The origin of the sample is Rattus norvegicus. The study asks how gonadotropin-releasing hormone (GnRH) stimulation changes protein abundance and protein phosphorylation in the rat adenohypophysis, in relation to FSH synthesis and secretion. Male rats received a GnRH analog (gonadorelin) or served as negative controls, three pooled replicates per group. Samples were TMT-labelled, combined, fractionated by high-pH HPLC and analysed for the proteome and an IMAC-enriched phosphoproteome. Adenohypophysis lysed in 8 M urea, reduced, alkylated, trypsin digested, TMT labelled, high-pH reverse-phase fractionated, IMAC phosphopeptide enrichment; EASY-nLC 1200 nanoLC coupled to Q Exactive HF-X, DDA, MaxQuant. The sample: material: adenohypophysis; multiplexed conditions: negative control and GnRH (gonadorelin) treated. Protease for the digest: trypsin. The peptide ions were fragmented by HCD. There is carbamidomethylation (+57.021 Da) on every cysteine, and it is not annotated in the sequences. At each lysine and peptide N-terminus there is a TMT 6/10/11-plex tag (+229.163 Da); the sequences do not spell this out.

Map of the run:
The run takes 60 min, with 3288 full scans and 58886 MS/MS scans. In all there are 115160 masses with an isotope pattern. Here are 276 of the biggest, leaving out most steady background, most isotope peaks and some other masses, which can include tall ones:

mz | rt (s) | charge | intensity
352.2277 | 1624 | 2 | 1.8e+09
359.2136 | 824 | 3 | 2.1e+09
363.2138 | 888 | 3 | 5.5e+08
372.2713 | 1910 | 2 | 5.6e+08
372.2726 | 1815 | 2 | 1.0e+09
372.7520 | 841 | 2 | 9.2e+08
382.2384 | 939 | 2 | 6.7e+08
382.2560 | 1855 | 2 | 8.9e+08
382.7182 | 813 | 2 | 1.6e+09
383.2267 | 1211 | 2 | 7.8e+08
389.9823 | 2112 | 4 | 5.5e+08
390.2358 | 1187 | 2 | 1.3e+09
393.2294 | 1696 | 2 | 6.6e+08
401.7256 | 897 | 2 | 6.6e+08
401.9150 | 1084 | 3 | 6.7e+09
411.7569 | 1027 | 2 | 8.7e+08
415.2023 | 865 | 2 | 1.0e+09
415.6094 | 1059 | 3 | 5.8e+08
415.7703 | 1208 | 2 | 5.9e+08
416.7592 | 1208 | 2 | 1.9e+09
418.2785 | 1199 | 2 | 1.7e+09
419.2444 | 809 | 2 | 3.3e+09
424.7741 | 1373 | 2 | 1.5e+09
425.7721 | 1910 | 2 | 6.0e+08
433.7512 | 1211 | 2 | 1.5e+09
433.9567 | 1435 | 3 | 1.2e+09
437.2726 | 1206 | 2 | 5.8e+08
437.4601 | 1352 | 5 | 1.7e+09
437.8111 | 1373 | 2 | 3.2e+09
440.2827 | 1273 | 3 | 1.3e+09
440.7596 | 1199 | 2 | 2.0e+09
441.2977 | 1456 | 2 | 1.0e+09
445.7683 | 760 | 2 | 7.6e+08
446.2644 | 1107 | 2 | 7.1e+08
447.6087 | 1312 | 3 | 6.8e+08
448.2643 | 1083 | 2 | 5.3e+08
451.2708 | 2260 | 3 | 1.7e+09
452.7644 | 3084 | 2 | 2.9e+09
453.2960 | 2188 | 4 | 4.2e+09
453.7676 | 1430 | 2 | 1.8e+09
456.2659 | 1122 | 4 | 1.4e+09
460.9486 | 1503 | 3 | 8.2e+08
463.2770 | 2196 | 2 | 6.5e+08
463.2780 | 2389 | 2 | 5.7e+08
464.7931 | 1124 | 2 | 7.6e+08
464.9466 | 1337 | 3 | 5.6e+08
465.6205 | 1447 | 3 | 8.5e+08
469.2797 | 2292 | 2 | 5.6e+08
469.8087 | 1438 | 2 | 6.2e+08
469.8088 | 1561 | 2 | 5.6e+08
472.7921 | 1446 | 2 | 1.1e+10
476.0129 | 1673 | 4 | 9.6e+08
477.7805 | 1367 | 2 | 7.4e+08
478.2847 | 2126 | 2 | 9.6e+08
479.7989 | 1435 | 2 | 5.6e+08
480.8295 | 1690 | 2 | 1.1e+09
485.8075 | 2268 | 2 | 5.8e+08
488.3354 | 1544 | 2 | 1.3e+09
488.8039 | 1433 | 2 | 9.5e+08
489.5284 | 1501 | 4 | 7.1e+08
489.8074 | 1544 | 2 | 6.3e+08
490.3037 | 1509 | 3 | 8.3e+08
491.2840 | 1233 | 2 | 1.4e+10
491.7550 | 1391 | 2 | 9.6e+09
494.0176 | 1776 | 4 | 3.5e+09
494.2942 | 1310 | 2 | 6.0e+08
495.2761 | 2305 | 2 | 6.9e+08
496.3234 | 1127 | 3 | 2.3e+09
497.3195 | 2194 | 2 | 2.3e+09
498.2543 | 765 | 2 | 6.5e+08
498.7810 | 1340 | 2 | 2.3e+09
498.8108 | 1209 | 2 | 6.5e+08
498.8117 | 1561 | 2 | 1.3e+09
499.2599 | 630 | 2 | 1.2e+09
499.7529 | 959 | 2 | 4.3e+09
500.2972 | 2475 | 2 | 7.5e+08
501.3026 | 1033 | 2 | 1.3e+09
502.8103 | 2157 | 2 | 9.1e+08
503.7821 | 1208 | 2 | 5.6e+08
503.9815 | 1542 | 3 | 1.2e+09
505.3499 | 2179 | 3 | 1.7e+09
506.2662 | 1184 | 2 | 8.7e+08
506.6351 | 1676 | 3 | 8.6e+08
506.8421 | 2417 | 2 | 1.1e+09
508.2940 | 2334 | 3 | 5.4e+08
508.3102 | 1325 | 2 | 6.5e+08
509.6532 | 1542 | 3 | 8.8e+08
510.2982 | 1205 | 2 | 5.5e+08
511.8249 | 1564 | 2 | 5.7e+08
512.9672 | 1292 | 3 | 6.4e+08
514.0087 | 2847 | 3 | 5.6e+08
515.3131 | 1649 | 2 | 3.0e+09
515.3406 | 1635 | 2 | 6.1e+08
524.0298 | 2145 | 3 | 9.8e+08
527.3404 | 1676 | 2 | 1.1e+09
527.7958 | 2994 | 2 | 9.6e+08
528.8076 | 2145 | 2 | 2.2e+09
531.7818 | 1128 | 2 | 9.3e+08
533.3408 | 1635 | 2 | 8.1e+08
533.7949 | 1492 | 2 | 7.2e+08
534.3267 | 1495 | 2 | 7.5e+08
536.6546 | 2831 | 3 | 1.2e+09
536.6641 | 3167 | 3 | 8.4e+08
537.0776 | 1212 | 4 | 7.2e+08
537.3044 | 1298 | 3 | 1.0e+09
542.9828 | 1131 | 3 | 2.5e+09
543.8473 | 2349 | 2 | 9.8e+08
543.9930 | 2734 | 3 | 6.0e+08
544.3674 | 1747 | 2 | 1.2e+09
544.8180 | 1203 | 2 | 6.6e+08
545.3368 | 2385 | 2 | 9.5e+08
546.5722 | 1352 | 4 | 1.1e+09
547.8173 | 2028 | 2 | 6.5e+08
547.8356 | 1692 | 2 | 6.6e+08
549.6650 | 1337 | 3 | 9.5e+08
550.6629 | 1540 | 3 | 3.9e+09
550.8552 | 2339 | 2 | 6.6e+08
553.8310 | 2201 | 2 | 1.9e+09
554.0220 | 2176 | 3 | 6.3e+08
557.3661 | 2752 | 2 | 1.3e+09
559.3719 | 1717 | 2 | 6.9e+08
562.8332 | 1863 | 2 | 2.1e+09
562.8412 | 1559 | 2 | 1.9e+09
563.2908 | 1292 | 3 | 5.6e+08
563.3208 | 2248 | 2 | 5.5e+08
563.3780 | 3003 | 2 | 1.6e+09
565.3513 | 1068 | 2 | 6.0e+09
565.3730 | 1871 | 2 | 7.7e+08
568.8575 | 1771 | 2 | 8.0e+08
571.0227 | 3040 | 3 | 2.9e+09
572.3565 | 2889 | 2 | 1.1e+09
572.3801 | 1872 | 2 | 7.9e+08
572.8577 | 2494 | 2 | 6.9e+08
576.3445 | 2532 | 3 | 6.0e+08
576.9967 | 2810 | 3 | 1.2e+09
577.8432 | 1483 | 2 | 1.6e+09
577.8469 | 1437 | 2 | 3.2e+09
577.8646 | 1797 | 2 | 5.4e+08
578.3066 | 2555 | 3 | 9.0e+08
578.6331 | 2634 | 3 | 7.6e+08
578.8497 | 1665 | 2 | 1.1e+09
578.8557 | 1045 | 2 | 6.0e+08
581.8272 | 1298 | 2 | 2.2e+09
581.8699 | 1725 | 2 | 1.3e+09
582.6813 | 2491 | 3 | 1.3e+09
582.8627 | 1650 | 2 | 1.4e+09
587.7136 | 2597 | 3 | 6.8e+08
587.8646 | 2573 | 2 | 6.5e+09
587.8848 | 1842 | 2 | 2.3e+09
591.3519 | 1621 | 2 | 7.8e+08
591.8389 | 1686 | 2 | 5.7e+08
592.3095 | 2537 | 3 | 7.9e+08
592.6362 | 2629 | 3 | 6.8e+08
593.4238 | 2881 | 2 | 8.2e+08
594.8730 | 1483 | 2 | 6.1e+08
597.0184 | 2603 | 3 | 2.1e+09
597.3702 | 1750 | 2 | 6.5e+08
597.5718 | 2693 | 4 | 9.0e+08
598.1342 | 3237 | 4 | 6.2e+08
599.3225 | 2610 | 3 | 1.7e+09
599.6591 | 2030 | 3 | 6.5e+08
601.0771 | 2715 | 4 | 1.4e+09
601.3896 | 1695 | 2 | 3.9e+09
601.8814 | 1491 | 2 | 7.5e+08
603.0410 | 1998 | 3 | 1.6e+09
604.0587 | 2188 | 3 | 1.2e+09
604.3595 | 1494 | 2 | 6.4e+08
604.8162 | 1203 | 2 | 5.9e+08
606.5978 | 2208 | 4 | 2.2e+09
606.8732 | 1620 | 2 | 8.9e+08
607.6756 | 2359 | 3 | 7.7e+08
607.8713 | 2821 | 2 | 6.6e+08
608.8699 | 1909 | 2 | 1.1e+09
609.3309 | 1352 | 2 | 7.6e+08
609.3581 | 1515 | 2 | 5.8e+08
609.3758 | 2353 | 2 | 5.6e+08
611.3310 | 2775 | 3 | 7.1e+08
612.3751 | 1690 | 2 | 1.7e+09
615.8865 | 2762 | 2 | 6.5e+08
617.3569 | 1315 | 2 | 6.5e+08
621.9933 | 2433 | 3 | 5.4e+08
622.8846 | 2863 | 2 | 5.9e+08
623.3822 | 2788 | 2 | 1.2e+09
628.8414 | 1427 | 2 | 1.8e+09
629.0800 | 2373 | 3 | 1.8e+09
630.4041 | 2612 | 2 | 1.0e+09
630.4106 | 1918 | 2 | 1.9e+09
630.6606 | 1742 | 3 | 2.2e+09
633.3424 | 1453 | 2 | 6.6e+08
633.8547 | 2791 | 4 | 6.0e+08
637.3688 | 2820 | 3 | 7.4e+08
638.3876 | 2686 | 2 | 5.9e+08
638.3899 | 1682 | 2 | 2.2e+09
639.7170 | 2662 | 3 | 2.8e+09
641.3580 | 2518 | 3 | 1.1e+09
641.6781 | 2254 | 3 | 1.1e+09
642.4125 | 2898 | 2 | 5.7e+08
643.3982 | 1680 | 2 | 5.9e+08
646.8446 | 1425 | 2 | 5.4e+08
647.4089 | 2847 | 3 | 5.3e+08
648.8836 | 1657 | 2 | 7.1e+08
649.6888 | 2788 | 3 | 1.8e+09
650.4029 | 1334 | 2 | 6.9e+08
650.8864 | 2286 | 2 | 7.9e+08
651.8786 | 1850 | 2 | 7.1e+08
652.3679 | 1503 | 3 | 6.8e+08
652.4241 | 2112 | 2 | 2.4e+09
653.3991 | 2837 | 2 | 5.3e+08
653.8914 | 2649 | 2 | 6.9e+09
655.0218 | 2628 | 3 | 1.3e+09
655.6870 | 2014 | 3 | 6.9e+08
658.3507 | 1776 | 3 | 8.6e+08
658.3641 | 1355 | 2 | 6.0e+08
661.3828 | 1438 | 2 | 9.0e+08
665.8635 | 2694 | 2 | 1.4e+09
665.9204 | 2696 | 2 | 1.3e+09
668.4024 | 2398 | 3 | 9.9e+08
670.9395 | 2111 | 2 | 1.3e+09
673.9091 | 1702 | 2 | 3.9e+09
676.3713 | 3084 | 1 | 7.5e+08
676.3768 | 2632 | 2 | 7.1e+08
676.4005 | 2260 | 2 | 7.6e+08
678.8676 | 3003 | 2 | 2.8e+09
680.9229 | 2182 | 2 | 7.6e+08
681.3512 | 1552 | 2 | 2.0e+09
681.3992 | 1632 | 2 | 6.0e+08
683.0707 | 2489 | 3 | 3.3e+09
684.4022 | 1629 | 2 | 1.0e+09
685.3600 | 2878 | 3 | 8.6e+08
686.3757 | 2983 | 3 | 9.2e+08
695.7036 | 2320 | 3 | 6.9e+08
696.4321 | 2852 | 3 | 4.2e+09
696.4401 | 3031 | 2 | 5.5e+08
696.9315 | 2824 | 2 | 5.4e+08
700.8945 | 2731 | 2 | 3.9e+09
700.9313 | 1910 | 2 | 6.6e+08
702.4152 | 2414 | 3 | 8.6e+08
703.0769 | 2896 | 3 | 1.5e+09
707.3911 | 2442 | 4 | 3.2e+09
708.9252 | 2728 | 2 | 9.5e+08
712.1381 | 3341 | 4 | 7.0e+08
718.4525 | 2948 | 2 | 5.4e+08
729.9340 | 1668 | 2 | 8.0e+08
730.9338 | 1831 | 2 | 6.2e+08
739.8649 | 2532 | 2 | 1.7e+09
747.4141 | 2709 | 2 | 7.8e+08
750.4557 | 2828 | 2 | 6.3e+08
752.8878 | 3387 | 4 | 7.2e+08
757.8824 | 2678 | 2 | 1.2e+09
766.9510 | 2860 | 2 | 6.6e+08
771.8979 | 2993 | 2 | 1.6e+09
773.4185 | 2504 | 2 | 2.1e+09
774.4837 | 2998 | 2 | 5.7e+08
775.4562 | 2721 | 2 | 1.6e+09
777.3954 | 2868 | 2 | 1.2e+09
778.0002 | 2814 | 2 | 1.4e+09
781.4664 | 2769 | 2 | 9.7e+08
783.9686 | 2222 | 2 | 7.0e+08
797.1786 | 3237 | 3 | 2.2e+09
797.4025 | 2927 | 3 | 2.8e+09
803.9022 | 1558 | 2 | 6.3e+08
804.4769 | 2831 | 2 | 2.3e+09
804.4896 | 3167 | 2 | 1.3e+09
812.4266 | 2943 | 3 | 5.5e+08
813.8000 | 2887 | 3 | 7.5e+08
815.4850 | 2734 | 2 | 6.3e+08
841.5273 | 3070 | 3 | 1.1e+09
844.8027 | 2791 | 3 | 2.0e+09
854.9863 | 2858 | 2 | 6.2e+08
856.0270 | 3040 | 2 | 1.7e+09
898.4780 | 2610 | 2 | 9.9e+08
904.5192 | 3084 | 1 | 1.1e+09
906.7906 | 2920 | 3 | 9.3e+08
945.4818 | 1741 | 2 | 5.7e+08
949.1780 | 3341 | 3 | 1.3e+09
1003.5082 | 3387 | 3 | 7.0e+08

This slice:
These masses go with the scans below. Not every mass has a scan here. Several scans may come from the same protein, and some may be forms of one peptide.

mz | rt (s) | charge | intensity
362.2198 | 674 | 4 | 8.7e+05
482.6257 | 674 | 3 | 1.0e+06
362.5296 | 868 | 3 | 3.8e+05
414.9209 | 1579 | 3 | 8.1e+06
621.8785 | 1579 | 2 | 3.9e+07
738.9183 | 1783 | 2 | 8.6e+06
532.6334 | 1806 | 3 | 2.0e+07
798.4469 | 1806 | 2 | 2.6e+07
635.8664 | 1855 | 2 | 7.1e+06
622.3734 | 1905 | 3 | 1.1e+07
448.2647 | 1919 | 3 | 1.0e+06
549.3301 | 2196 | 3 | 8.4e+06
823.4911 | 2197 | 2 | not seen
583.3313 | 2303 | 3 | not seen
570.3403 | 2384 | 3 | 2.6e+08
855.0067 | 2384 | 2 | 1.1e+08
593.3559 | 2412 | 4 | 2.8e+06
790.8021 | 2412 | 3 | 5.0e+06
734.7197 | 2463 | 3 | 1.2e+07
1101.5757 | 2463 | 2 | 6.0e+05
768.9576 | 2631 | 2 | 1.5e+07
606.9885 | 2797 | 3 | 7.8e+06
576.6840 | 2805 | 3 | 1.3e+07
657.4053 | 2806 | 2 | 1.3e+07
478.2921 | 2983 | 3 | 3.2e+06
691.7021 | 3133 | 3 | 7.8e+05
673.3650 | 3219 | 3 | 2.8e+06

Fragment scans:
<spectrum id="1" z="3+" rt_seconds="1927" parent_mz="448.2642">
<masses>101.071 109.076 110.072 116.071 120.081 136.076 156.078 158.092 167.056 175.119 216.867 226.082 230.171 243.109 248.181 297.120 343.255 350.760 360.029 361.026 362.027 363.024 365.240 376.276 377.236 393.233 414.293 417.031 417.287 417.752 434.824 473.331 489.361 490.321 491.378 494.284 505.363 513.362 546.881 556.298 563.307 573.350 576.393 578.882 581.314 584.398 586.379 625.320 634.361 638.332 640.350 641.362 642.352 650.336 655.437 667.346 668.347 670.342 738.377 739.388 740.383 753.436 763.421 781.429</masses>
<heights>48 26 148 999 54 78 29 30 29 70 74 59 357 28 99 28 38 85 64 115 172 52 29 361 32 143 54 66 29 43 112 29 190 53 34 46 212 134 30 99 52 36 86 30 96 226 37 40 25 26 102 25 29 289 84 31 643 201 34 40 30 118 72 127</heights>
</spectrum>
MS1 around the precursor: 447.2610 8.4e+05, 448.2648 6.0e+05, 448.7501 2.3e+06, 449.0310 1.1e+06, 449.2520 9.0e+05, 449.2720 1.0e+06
Ion assignments: [(136.076, "imm(Y)"), (230.171, "tag ion"), (365.240, "a1"), (376.276, "y1"), (393.233, "b1"), (489.361, "y2"), (556.298, "b2"), (576.393, "y3"), (642.352, "a3"), (655.437, "y4-H2O"), (670.342, "b3")]
Candidate sequences: {"YYNPSLK": "99%"}
Protein: Igh-6 protein (Igh-6, Q569B3)

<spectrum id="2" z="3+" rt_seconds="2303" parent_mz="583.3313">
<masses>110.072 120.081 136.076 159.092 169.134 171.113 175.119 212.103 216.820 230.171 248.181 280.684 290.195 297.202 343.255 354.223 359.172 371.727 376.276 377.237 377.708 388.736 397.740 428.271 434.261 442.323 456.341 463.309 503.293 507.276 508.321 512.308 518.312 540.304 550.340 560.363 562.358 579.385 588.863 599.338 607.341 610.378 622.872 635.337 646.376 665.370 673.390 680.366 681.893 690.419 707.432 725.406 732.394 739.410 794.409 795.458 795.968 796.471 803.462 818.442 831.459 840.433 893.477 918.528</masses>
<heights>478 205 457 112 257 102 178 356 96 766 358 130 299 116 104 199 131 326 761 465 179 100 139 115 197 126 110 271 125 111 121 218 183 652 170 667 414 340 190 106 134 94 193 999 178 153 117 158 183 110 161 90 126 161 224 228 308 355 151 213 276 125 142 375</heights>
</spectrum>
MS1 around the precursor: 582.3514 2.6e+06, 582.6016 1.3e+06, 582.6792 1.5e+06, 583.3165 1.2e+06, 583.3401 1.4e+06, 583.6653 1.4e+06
Ion assignments: [(110.072, "imm(H)"), (120.081, "imm(F)"), (230.171, "tag ion"), (297.202, "b3^2+"), (343.255, "b1"), (354.223, "b4^2+"), (376.276, "y1"), (388.736, "b5-H2O^2+"), (397.740, "b5^2+"), (456.341, "b2"), (610.378, "y3"), (690.419, "b4-NH3"), (725.406, "y4"), (840.433, "y5")]
Candidate sequences: {"ILHNSLDDSFK as its M+1 isotope": "98%"}
Protein: S1 RNA-binding domain-containing protein 1 (Srbd1, D4A9B0)

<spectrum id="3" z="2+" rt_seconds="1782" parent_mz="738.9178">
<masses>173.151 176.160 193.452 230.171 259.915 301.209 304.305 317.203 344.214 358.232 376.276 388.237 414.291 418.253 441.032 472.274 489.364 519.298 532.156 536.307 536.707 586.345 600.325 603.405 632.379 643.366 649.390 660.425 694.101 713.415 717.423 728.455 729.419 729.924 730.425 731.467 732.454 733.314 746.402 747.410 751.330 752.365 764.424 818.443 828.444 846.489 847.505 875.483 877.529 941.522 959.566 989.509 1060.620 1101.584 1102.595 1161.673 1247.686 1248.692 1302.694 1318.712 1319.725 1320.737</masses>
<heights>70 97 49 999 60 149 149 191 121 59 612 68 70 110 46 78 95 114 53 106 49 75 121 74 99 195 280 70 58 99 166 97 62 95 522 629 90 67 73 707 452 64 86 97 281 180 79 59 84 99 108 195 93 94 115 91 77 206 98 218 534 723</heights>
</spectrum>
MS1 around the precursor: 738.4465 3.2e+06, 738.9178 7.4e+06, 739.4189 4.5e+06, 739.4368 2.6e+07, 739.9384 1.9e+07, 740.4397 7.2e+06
Ion assignments: [(230.171, "tag ion"), (344.214, "b1"), (376.276, "y1"), (472.274, "b2"), (536.307, "y2"), (600.325, "b3"), (649.390, "y3"), (713.415, "b4"), (746.402, "y4-H2O"), (764.424, "y4"), (828.444, "b5"), (941.522, "b6")]
Candidate sequences: {"NQQLDLCK": "99%"}
Protein: Pituitary homeobox 1 (Pitx1, Q99NA7)

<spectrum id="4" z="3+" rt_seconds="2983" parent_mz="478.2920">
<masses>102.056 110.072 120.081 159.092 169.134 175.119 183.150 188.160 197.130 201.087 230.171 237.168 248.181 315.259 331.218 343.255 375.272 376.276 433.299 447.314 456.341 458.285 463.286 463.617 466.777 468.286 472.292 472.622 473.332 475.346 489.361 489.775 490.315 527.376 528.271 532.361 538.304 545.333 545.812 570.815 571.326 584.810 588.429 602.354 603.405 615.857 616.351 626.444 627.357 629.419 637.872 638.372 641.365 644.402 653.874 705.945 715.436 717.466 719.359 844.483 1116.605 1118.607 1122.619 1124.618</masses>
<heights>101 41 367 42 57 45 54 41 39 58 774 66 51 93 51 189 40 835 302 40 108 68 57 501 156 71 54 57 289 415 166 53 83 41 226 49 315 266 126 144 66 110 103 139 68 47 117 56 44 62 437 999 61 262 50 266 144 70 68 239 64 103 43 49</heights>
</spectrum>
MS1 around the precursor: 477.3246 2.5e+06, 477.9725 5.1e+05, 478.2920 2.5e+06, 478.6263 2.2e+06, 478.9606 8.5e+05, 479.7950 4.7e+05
Ion assignments: [(120.081, "imm(F)"), (230.171, "tag ion"), (237.168, "y2^2+"), (315.259, "a1"), (343.255, "b1"), (376.276, "y1"), (472.292, "precursor-H2O^3+"), (472.622, "precursor-NH3^3+"), (473.332, "y2"), (490.315, "b2"), (545.812, "y7^2+"), (603.405, "b3"), (715.436, "y4")]
Candidate sequences: {"IFIDNQPK": "80%", "IFPENNIK": "10%"}
Different peptides fit this precursor.
Protein: Contactin-associated protein like 5-2 (Cntnap5b, Q0V8T5) (or a close relative), if the peptide is right

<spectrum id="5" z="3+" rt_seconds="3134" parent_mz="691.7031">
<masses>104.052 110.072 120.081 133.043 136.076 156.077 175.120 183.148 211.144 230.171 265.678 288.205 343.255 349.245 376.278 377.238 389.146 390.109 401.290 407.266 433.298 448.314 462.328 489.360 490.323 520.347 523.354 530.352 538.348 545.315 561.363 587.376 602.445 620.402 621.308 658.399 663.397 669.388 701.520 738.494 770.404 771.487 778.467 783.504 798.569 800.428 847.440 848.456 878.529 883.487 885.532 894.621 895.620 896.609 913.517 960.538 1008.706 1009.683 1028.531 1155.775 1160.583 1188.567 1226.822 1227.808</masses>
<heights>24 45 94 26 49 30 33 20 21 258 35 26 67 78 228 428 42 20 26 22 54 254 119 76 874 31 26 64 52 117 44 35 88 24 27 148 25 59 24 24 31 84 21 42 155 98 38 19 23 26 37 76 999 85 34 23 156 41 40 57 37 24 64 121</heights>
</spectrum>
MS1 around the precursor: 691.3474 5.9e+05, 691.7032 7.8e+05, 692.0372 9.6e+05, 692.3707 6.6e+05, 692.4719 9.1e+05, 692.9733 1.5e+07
Ion assignments: [(104.052, "imm(M)"), (110.072, "imm(H)"), (133.043, "imm(C(cam))"), (175.120, "y1"), (230.171, "tag ion"), (288.205, "y2"), (401.290, "y3"), (538.348, "y4"), (545.315, "b3"), (658.399, "b4"), (669.388, "y5"), (771.487, "b5"), (800.428, "y6"), (885.532, "b6"), (913.517, "y7"), (1028.531, "y8"), (1160.583, "b8"), (1188.567, "y9")]
Candidate sequences: {"VTDLLNCDIMMHILR": "90%"}
Protein: E3 ubiquitin-protein ligase (Ubr1, D5MTG9)

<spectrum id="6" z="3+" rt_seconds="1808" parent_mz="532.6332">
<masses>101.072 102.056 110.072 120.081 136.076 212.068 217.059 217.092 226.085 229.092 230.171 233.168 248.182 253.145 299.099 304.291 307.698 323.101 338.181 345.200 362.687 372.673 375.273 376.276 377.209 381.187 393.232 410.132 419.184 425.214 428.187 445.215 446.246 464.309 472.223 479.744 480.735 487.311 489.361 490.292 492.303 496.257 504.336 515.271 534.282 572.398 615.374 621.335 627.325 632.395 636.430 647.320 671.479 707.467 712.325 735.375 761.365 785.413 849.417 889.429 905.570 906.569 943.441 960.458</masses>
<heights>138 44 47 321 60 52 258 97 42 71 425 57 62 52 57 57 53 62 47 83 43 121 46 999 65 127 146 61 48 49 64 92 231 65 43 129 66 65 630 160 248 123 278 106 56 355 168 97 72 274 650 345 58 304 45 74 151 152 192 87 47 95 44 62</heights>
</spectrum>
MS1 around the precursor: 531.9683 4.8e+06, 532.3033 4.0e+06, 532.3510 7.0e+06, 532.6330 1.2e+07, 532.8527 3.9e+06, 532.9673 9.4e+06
Ion assignments: [(101.072, "imm(Q)"), (120.081, "imm(F)"), (229.092, "NN internal"), (230.171, "tag ion"), (345.200, "b1"), (376.276, "y1"), (428.187, "NNQA internal"), (446.246, "b2"), (489.361, "y2"), (515.271, "b3-H2O"), (636.430, "y3"), (647.320, "b4"), (707.467, "y4"), (761.365, "b5"), (889.429, "b6"), (943.441, "b7-NH3"), (960.458, "b7")]
Candidate sequences: {"DTSNNQAFLK": "99%"}
Protein: Igh-6 protein (Igh-6, Q569B3)

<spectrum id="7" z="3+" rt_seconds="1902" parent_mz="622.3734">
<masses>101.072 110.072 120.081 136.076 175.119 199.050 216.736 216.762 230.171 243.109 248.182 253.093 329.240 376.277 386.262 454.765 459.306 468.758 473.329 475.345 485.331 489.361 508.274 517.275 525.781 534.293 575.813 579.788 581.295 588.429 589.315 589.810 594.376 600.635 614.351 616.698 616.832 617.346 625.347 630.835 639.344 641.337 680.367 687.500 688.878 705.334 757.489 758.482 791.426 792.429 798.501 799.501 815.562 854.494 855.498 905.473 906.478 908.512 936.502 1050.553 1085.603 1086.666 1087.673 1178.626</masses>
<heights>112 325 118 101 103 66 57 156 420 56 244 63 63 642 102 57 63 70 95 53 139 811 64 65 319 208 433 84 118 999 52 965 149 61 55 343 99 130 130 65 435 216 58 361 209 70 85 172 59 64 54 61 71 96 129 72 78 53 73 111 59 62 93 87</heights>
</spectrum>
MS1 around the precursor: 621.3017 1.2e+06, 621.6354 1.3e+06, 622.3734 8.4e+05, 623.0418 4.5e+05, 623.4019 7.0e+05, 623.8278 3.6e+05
Ion assignments: [(101.072, "imm(Q)"), (120.081, "imm(F)"), (230.171, "tag ion"), (243.109, "NQ internal"), (376.277, "y1"), (468.758, "b6^2+"), (489.361, "y2"), (525.781, "b7^2+"), (581.295, "b8-NH3^2+"), (588.429, "y3"), (589.810, "b8^2+"), (616.698, "precursor-NH3^3+"), (630.835, "b9-NH3^2+"), (639.344, "b9^2+"), (680.367, "b10-NH3^2+"), (687.500, "y4"), (688.878, "b10^2+"), (815.562, "y5"), (1050.553, "b7")]
Candidate sequences: {"RTNSTFNQVVLK": "99%"}
Protein: Large ribosomal subunit protein eL18 (Rpl18, P12001)

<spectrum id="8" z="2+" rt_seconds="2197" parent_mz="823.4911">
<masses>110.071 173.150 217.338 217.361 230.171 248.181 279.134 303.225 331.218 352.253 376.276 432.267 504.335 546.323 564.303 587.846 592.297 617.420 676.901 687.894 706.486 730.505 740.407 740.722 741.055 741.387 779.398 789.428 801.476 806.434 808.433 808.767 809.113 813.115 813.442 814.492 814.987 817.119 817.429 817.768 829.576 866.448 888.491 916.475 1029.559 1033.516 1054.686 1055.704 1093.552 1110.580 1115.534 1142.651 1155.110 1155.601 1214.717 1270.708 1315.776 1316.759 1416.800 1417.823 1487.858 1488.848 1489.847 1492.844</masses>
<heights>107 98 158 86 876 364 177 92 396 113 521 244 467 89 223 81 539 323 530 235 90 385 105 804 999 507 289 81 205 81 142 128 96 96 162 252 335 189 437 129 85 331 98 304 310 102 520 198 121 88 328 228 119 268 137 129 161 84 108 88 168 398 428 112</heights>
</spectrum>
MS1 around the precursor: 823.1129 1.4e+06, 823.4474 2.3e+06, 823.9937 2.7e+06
Ion assignments: [(230.171, "tag ion"), (303.225, "a1"), (331.218, "b1"), (376.276, "y1"), (432.267, "b2"), (504.335, "y2"), (564.303, "a3"), (592.297, "b3"), (617.420, "y3"), (730.505, "y4"), (814.492, "precursor-H2O^2+"), (814.987, "precursor-NH3^2+"), (829.576, "y5"), (916.475, "b6"), (1029.559, "b7"), (1054.686, "y7"), (1142.651, "b8"), (1214.717, "y8"), (1270.708, "b9"), (1315.776, "y9")]
Candidate sequences: {"TTCPQVLIQK": "99%"}
Protein: E3 ubiquitin-protein ligase (Ubr1, D5MTG9)

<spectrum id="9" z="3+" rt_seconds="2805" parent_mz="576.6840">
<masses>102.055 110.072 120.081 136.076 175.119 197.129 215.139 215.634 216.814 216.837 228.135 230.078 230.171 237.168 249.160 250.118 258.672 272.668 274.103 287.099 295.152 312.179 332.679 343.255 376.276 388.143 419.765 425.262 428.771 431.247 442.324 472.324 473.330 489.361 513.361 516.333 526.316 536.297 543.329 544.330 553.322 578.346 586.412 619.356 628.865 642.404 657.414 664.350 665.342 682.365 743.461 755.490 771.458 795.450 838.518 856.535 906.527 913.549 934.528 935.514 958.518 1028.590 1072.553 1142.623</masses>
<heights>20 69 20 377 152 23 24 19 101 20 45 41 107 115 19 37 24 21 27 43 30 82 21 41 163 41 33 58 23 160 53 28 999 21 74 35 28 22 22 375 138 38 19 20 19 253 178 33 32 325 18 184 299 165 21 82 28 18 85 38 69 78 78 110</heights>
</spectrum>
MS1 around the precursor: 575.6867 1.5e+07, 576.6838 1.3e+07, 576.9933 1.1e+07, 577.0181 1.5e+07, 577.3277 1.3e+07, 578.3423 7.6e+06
Ion assignments: [(102.055, "imm(E)"), (230.171, "tag ion"), (237.168, "y2^2+"), (376.276, "y1"), (473.330, "y2"), (578.346, "y8^2+"), (586.412, "y3"), (913.549, "b6"), (1028.590, "b7"), (1142.623, "b8")]
Candidate sequences: {"ETLLQVDNLPK": "50%"}
Protein: Contactin-associated protein like 5-2 (Cntnap5b, Q0V8T5), if the peptide is right
Likely co-fragmented peptide: NSLINYLEQIHR/3 at m/z 576.99, with y1 175.119, y2 312.179, y3 425.262, b2 431.247, b3 544.330, y4 553.322, b4 657.414, y5 682.365, b5 771.458, y6 795.450, y8 1072.553

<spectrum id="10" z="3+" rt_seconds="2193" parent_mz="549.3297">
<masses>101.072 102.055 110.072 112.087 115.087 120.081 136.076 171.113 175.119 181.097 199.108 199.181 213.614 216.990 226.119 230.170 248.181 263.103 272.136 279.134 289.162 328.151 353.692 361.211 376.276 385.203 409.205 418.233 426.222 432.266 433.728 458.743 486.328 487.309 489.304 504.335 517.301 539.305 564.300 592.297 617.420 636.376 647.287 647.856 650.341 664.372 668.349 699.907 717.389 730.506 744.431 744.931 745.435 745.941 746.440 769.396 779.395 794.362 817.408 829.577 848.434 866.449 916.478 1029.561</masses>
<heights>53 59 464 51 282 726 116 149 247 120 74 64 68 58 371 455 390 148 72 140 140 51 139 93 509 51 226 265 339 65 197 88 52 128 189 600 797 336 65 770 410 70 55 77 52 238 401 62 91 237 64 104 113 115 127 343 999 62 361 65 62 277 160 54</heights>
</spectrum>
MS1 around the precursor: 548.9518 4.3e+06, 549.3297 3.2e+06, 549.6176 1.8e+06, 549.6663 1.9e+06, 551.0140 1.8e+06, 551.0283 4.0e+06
The same neutral mass as scan 8, at another charge and at about the same time. Recurring here: scan 8's b3, b6, b7, y1, y2, y3, y4 and y5.
Ion assignments: [(101.072, "imm(Q)"), (230.170, "tag ion"), (376.276, "y1"), (432.266, "b2"), (486.328, "y2-H2O"), (487.309, "y2-NH3"), (504.335, "y2"), (564.300, "a3"), (592.297, "b3"), (617.420, "y3"), (730.506, "y4"), (817.408, "b5"), (829.577, "y5"), (916.478, "b6"), (1029.561, "b7")]
Candidate sequences: {"TTCPQVLIQK": "99%"}
Protein: E3 ubiquitin-protein ligase (Ubr1, D5MTG9)

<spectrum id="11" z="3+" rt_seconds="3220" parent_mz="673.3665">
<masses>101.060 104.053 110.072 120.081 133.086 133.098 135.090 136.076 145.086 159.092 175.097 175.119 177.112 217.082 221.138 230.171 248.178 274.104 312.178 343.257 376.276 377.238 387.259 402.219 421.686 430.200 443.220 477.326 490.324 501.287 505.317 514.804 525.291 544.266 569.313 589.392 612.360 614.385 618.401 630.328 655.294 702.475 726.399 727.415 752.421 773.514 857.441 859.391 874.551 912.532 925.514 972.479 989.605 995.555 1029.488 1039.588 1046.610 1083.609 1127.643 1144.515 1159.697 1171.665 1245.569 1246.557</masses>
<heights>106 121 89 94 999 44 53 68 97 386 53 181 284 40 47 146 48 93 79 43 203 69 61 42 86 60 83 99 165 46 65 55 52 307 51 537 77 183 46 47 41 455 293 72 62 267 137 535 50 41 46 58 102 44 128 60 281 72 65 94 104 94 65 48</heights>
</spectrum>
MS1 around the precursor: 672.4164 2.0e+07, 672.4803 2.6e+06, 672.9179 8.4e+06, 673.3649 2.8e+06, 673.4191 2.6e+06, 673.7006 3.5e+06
Ion assignments: [(104.053, "imm(M)"), (110.072, "imm(H)"), (120.081, "imm(F)"), (159.092, "imm(W)"), (175.119, "y1"), (217.082, "TD internal"), (230.171, "tag ion"), (274.104, "TDG internal"), (312.178, "y2"), (377.238, "b1"), (421.686, "y6-NH3^2+"), (430.200, "y6^2+"), (443.220, "y3"), (490.324, "b2"), (544.266, "y4"), (589.392, "b3"), (655.294, "y5-H2O"), (702.475, "b4"), (773.514, "b5"), (859.391, "y6"), (874.551, "b6"), (972.479, "y7"), (1029.488, "y8"), (1046.610, "b8"), (1144.515, "y9"), (1159.697, "b9"), (1245.569, "y10")]
Candidate sequences: {"FLVLATDGLWETMHR": "99%"}
Protein: [Pyruvate dehydrogenase [acetyl-transferring]]-phosphatase 1, mitochondrial (Pdp1, O88483)

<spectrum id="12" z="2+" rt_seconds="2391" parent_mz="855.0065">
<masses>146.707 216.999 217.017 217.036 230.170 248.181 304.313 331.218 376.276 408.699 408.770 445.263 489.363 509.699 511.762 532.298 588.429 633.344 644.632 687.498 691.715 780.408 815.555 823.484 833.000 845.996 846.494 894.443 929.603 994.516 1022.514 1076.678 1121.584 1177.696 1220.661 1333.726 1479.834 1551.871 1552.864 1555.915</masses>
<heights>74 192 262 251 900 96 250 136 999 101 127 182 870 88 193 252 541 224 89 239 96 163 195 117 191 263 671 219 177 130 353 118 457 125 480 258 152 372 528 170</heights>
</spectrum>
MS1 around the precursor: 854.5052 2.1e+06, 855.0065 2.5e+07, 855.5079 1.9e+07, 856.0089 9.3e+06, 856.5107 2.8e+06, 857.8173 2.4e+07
Compared with scan 7, the neutral mass is about 156.10 Da lighter. Shared peaks include that scan's y1, y2, y3, y4 and y5. Shifted by that mass: that scan's b7 to 894.443 (b6 here).
Ion assignments: [(230.170, "tag ion"), (331.218, "b1"), (376.276, "y1"), (445.263, "b2"), (489.363, "y2"), (532.298, "b3"), (588.429, "y3"), (633.344, "b4"), (687.498, "y4"), (780.408, "b5"), (815.555, "y5"), (845.996, "precursor-H2O^2+"), (846.494, "precursor-NH3^2+"), (894.443, "b6"), (929.603, "y6"), (994.516, "a7"), (1022.514, "b7"), (1076.678, "y7"), (1121.584, "b8"), (1220.661, "b9"), (1333.726, "b10")]
Candidate sequences: {"TNSTFNQVVLK": "99%"}
Protein: Large ribosomal subunit protein eL18 (Rpl18, P12001)

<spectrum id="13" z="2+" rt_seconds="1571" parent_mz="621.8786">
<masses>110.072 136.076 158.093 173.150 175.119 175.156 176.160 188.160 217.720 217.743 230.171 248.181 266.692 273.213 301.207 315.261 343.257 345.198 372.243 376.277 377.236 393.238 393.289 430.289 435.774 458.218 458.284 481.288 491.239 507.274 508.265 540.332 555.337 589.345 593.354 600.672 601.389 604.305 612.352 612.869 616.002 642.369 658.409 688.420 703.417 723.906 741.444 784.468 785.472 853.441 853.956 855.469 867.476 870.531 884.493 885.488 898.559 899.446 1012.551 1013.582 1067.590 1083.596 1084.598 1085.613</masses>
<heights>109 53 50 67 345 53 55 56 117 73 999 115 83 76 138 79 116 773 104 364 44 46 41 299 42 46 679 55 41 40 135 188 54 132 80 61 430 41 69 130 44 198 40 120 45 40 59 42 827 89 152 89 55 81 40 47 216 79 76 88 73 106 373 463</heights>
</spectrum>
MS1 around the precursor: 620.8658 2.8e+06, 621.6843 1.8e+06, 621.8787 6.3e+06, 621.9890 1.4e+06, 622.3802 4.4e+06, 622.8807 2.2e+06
Ion assignments: [(230.171, "tag ion"), (345.198, "b1"), (376.277, "y1"), (393.238, "y5^2+"), (430.289, "a2"), (458.284, "b2"), (555.337, "b3"), (601.389, "y3"), (612.869, "precursor-H2O^2+"), (642.369, "b4"), (688.420, "y4"), (785.472, "y5"), (867.476, "b6"), (898.559, "y6")]
Candidate sequences: {"DLPSPQK": "98%"}
Protein: Igh-6 protein (Igh-6, Q569B3)

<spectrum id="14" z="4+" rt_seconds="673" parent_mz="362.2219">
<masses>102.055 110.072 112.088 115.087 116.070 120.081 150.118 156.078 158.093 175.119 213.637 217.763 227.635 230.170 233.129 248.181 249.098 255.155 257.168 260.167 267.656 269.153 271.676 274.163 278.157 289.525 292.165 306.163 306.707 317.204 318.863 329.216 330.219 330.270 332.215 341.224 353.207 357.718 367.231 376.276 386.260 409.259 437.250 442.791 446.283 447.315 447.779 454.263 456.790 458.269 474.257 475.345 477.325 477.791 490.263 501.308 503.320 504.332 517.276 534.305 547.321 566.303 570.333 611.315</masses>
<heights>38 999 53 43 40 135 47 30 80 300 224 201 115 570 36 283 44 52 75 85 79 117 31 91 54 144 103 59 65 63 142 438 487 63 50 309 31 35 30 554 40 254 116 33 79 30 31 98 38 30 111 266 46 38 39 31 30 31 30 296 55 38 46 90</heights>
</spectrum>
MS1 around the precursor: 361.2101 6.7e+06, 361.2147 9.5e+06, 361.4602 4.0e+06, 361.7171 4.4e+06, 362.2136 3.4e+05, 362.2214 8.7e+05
Ion assignments: [(110.072, "imm(H)"), (112.088, "imm(R-NH3)"), (158.093, "y1-NH3"), (175.119, "y1"), (227.635, "b2^2+"), (230.170, "tag ion"), (267.656, "y4^2+"), (269.153, "b3-H2O^2+"), (278.157, "b3^2+"), (317.204, "b1"), (357.718, "precursor-H2O^4+"), (437.250, "y3"), (446.283, "y5^2+"), (447.779, "b4-H2O^2+"), (454.263, "b2"), (456.790, "b4^2+"), (517.276, "y4-NH3"), (534.305, "y4")]
Candidate sequences: {"SHTKPYVR": "99%"}
Protein: Large ribosomal subunit protein eL18 (Rpl18, P12001)

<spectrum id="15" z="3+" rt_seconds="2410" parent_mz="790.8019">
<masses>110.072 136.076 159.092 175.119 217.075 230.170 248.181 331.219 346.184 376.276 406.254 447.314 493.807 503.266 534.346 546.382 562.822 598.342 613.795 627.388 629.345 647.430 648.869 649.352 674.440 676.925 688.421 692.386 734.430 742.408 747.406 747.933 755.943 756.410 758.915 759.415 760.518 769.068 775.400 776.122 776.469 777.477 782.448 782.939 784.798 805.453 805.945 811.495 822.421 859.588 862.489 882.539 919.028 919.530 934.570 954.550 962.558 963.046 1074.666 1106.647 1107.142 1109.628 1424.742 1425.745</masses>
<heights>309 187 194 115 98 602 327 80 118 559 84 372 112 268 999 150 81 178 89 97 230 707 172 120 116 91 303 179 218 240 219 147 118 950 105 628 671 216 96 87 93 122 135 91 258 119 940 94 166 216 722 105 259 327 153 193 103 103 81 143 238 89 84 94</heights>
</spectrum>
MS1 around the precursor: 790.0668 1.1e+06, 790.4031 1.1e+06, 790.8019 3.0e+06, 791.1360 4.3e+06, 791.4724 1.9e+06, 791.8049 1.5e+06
Ion assignments: [(136.076, "imm(Y)"), (230.170, "tag ion"), (331.219, "b1"), (376.276, "y1"), (447.314, "y2"), (503.266, "b3"), (534.346, "y3"), (562.822, "b6^2+"), (598.342, "b7^2+"), (647.430, "y4"), (648.869, "b8^2+"), (692.386, "b9^2+"), (747.406, "b10-H2O^2+"), (755.943, "y12^2+"), (756.410, "b10^2+"), (760.518, "y5"), (784.798, "precursor-H2O^3+"), (805.945, "b11^2+"), (859.588, "y6"), (862.489, "b12^2+"), (919.028, "b13^2+"), (919.530, "b13^2+ isotope"), (934.570, "y13^2+"), (962.558, "b14^2+"), (1074.666, "y8")]
Candidate sequences: {"TGDKYTATSQVLLSAK": "99%"}
Protein: Igh-6 protein (Igh-6, Q569B3)

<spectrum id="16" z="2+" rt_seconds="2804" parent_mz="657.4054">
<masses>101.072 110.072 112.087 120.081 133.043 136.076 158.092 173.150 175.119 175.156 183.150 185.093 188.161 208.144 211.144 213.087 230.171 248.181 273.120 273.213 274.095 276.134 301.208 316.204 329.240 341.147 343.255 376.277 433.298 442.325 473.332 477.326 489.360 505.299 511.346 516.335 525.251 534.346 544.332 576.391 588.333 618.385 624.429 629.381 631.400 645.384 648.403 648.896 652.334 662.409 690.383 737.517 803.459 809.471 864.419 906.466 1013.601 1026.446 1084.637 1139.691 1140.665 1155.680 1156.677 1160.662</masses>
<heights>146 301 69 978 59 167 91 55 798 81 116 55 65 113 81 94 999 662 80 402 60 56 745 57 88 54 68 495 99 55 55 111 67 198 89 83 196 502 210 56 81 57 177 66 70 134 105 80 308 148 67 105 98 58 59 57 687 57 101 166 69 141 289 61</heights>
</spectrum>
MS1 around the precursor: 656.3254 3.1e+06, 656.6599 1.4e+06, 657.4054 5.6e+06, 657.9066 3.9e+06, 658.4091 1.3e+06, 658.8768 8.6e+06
Ion assignments: [(112.087, "imm(R-NH3)"), (158.092, "y1-NH3"), (175.119, "y1"), (230.171, "tag ion"), (273.120, "y2-NH3"), (273.213, "a1"), (301.208, "b1"), (511.346, "b3"), (624.429, "b4"), (648.403, "precursor-H2O^2+"), (648.896, "precursor-NH3^2+"), (690.383, "y6"), (737.517, "b5"), (803.459, "y7"), (1013.601, "y9"), (1139.691, "b9")]
Candidate sequences: {"APILLSSLDR": "99%"}
Protein: Prostaglandin F2 receptor negative regulator (Ptgfrn, Q62786)

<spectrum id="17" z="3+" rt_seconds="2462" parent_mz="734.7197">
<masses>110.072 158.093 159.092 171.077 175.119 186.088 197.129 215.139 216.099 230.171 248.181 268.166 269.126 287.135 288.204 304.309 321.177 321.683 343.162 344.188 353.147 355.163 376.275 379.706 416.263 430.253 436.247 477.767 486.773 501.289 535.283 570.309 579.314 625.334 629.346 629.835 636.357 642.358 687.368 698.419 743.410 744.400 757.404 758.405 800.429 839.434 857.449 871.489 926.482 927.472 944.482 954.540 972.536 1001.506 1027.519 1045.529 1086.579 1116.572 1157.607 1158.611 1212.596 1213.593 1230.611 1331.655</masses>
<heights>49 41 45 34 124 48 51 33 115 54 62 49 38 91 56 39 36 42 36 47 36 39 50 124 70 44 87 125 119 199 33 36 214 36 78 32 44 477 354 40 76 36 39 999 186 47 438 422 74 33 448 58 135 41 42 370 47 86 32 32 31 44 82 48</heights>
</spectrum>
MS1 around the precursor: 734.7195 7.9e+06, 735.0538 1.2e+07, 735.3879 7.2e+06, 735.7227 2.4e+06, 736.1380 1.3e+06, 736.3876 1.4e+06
Ion assignments: [(158.093, "y1-NH3"), (159.092, "imm(W)"), (175.119, "y1"), (186.088, "NA internal"), (197.129, "IT-H2O internal"), (215.139, "IT internal"), (216.099, "TN internal"), (230.171, "tag ion"), (269.126, "TNA-H2O internal"), (287.135, "TNA internal"), (288.204, "y2"), (321.683, "y5^2+"), (355.163, "PEQ internal"), (416.263, "y3"), (430.253, "b2"), (501.289, "b3"), (625.334, "y5-NH3"), (642.358, "y5"), (687.368, "b4"), (743.410, "y6"), (758.405, "b5"), (800.429, "y7"), (839.434, "y8-H2O"), (857.449, "y8"), (871.489, "b6"), (944.482, "y9"), (972.536, "b7"), (1027.519, "y10-H2O"), (1045.529, "y10"), (1086.579, "b8"), (1116.572, "y11"), (1212.596, "y12-H2O"), (1213.593, "y12-NH3"), (1230.611, "y12"), (1331.655, "y13")]
Candidate sequences: {"EAAWAITNATSGGTPEQIR": "99%"}
Protein: Importin subunit alpha (Kpna6, Q3KR98)

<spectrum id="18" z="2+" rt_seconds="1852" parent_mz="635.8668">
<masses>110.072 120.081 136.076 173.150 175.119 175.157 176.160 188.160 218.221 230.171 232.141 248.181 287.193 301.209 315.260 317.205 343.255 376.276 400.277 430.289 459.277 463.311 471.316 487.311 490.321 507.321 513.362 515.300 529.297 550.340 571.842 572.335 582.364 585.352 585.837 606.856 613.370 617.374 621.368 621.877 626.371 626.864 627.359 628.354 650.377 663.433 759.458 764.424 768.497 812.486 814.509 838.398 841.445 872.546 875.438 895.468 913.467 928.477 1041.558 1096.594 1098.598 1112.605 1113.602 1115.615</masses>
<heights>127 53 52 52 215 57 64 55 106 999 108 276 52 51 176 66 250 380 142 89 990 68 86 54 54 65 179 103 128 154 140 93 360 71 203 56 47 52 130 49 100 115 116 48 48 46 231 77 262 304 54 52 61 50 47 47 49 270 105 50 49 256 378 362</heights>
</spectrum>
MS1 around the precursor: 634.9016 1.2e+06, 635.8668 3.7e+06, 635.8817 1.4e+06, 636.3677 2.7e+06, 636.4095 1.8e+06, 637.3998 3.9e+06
Ion assignments: [(136.076, "imm(Y)"), (230.171, "tag ion"), (315.260, "a1"), (343.255, "b1"), (376.276, "y1"), (430.289, "b2"), (487.311, "b3"), (507.321, "y2"), (621.368, "y3"), (626.864, "precursor-H2O^2+"), (627.359, "precursor-NH3^2+"), (650.377, "b4"), (764.424, "b5"), (841.445, "y5"), (895.468, "b6"), (928.477, "y6")]
Candidate sequences: {"ISGYNMK": "99%"}
Protein: E3 ubiquitin-protein ligase (Ubr1, D5MTG9)

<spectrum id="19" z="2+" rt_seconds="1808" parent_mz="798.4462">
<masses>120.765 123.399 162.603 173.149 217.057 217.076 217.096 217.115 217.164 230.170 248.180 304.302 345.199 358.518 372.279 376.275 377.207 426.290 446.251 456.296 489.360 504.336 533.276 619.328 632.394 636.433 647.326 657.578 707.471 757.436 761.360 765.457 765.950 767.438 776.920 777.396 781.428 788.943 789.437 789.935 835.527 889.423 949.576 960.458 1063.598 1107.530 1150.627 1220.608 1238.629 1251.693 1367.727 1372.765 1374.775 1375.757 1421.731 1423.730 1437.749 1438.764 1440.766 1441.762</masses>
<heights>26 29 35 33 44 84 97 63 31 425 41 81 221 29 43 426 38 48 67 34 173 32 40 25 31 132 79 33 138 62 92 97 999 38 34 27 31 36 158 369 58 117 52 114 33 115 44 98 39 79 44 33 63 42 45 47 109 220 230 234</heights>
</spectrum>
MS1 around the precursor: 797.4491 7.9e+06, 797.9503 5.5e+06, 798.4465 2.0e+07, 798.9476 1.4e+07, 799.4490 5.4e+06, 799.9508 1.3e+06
The same neutral mass as scan 6, in a different charge state and at about the same time. The peaks in common include that scan's b4, b5, b6, b7, y1, y2, y3 and y4.
Ion assignments: [(230.170, "tag ion"), (345.199, "b1"), (376.275, "y1"), (446.251, "b2"), (489.360, "y2"), (533.276, "b3"), (619.328, "a4"), (636.433, "y3"), (647.326, "b4"), (707.471, "y4"), (761.360, "b5"), (789.437, "precursor-H2O^2+"), (789.935, "precursor-NH3^2+"), (835.527, "y5"), (889.423, "b6"), (949.576, "y6"), (960.458, "b7"), (1063.598, "y7"), (1107.530, "b8"), (1150.627, "y8"), (1220.608, "b9"), (1251.693, "y9")]
Candidate sequences: {"DTSNNQAFLK": "99%"}
Protein: Igh-6 protein (Igh-6, Q569B3)

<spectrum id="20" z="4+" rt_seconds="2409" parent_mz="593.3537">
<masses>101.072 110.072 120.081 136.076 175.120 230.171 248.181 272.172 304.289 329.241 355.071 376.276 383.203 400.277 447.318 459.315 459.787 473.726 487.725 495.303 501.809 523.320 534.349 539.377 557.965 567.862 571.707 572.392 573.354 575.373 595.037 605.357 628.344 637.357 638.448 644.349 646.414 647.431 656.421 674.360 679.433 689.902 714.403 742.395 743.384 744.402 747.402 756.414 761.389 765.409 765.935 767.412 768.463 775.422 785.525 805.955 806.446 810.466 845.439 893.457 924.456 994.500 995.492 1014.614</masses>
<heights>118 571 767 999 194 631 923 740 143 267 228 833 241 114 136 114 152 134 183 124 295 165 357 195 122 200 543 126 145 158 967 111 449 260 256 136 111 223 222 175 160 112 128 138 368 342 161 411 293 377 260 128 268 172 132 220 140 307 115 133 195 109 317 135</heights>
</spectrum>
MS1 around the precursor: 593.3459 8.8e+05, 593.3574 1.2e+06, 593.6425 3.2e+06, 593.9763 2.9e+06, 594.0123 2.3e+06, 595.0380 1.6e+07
Same neutral mass as scan 15, at another charge and at about the same time. Recurring here: scan 15's b10^2+, b11^2+, y1, y2, y3 and y4.
Ion assignments: [(101.072, "imm(Q)"), (136.076, "imm(Y)"), (230.171, "tag ion"), (376.276, "y1"), (447.318, "y2"), (534.349, "y3"), (647.431, "y4"), (747.402, "b10-H2O^2+"), (756.414, "b10^2+"), (805.955, "b11^2+")]
Candidate sequences: {"TGDKYTATSQVLLSAK": "90%"}
Protein: Igh-6 protein (Igh-6, Q569B3)
Likely co-fragmented peptide: VPIVFTQHGVAEPR/3 at m/z 593.68, with y1 175.120, y2 272.172, b3 539.377, y6 628.344, b4 638.448, y7 765.409

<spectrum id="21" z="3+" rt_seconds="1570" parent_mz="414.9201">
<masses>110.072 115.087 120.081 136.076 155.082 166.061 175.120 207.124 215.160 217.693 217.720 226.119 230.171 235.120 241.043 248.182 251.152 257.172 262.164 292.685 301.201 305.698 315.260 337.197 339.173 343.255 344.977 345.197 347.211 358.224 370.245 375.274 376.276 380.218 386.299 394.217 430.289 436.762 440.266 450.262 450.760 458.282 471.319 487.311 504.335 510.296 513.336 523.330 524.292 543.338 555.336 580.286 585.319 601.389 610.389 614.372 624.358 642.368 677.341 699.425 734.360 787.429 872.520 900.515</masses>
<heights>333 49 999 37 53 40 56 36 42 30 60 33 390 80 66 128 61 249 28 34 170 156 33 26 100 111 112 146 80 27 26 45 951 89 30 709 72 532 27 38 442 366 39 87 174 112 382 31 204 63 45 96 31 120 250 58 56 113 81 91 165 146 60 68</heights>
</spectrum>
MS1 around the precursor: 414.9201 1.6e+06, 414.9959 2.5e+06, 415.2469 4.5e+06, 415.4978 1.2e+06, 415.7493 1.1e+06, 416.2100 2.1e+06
Same neutral mass as scan 13, at another charge and at about the same time. Recurring here: scan 13's b1, b2, b3, b4, y1 and y3.
Ion assignments: [(230.171, "tag ion"), (292.685, "y3-NH3^2+"), (301.201, "y3^2+"), (345.197, "b1"), (376.276, "y1"), (430.289, "a2"), (458.282, "b2"), (487.311, "y2-NH3"), (504.335, "y2"), (555.336, "b3"), (601.389, "y3"), (614.372, "a4"), (624.358, "b4-H2O"), (642.368, "b4")]
Candidate sequences: {"DLPSPQK": "98%"}
Protein: Igh-6 protein (Igh-6, Q569B3)

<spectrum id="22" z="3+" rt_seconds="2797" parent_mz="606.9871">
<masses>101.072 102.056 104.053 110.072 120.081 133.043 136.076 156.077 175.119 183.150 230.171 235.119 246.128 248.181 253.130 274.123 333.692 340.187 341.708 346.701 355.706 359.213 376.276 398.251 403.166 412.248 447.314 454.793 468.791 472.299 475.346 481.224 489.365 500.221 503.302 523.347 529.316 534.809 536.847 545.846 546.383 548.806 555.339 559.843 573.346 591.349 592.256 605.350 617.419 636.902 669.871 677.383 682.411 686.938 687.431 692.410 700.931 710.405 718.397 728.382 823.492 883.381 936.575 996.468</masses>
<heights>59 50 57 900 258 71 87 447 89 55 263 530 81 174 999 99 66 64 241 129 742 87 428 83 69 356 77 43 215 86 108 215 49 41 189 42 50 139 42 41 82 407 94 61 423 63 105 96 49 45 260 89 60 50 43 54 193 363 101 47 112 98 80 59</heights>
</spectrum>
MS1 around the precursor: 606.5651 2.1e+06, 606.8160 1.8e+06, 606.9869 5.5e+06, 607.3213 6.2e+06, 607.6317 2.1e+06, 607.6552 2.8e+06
Ion assignments: [(102.056, "imm(E)"), (104.053, "imm(M)"), (110.072, "imm(H)"), (133.043, "imm(C(cam))"), (156.077, "y1"), (230.171, "tag ion"), (235.119, "y2-H2O"), (246.128, "LC-CO internal"), (253.130, "y2"), (274.123, "LC internal"), (340.187, "IEP internal"), (346.701, "b4-H2O^2+"), (355.706, "b4^2+"), (359.213, "b1"), (403.166, "CIE internal"), (412.248, "b5^2+"), (468.791, "b6^2+"), (472.299, "b2"), (481.224, "y4"), (500.221, "CIEP internal"), (548.806, "b7^2+"), (555.339, "b3-H2O"), (573.346, "b3"), (592.256, "y5-H2O"), (605.350, "b8^2+"), (669.871, "b9^2+"), (682.411, "a4"), (710.405, "b4"), (718.397, "b10^2+"), (823.492, "b5"), (883.381, "y7"), (936.575, "b6"), (996.468, "y8")]
Candidate sequences: {"EITHLLCIEPMPH": "99%"}
Protein: E3 ubiquitin-protein ligase (Ubr1, D5MTG9)

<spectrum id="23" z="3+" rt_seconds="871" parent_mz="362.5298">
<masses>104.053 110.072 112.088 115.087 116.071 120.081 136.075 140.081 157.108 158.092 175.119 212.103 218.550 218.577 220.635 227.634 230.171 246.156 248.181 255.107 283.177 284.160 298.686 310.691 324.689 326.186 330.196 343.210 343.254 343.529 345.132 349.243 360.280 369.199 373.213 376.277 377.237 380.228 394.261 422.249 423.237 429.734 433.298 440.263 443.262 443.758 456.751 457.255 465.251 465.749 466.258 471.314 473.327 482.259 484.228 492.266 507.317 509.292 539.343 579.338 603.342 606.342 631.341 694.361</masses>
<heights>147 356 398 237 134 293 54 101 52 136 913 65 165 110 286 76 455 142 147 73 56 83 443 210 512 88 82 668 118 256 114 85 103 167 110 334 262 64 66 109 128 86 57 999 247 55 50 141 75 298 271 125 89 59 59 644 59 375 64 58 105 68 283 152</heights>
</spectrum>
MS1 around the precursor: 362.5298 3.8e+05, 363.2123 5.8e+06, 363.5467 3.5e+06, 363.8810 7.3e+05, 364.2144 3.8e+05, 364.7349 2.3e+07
Ion assignments: [(104.053, "imm(M)"), (110.072, "imm(H)"), (112.088, "imm(R-NH3)"), (157.108, "y1-H2O"), (158.092, "y1-NH3"), (175.119, "y1"), (230.171, "tag ion"), (343.254, "b1"), (369.199, "y3"), (484.228, "y4")]
Candidate sequences: {"LMQDGHR": "50%"}
Protein: Coiled-coil domain-containing protein 88B (Ccdc88b, D3ZTC4), if the peptide is right

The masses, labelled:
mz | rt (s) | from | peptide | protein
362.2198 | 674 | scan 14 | SHTKPYVR | Rpl18
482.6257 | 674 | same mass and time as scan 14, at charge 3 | SHTKPYVR | Rpl18
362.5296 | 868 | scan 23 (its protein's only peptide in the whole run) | LMQDGHR (uncertain) | Ccdc88b, if the peptide is right (rests on one peptide)
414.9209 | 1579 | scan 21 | DLPSPQK | Igh-6
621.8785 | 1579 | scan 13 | DLPSPQK | Igh-6
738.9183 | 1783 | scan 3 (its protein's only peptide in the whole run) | NQQLDLCK | Pitx1 (rests on one peptide)
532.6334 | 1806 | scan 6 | DTSNNQAFLK | Igh-6
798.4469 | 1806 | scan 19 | DTSNNQAFLK | Igh-6
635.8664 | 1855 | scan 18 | ISGYNMK | Ubr1
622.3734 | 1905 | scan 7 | RTNSTFNQVVLK | Rpl18
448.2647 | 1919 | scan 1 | YYNPSLK | Igh-6
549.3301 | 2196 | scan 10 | TTCPQVLIQK | Ubr1
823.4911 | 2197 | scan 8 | TTCPQVLIQK | Ubr1
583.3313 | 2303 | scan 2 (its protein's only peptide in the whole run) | ILHNSLDDSFK as its M+1 isotope | Srbd1 (rests on one peptide)
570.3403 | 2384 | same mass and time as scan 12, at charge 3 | TNSTFNQVVLK | Rpl18
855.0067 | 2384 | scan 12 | TNSTFNQVVLK | Rpl18
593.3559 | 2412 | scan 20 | TGDKYTATSQVLLSAK | Igh-6
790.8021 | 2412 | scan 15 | TGDKYTATSQVLLSAK | Igh-6
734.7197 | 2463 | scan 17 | EAAWAITNATSGGTPEQIR | Kpna6
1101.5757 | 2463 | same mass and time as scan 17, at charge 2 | EAAWAITNATSGGTPEQIR | Kpna6
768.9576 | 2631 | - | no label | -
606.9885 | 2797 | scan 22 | EITHLLCIEPMPH | Ubr1
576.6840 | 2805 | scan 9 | ETLLQVDNLPK (only a guess) | Cntnap5b, if the peptide is right
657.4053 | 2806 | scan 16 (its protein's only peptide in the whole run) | APILLSSLDR | Ptgfrn (rests on one peptide)
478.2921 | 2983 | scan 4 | IFIDNQPK (uncertain) | Cntnap5b (or a close relative), if the peptide is right
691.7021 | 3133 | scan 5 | VTDLLNCDIMMHILR | Ubr1
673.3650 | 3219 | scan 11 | FLVLATDGLWETMHR | Pdp1

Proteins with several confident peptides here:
- Scans 1, 6, 13, 15, 19, 20 and 21: 4 peptides of Igh-6 protein (Igh-6, Q569B3). These scans cover residues 79-85, 93-102, 203-218 and 452-458 of its 617 residues.
- Scans 5, 8, 10, 18 and 22: 4 peptides of E3 ubiquitin-protein ligase (Ubr1, D5MTG9). These scans cover residues 771-783, 878-892, 1246-1252 and 1371-1380 of its 1757 residues.
- Scans 7, 12 and 14: 3 peptides of Large ribosomal subunit protein eL18 (Rpl18, P12001). These scans cover residues 38-49 and 161-168 of its 188 residues.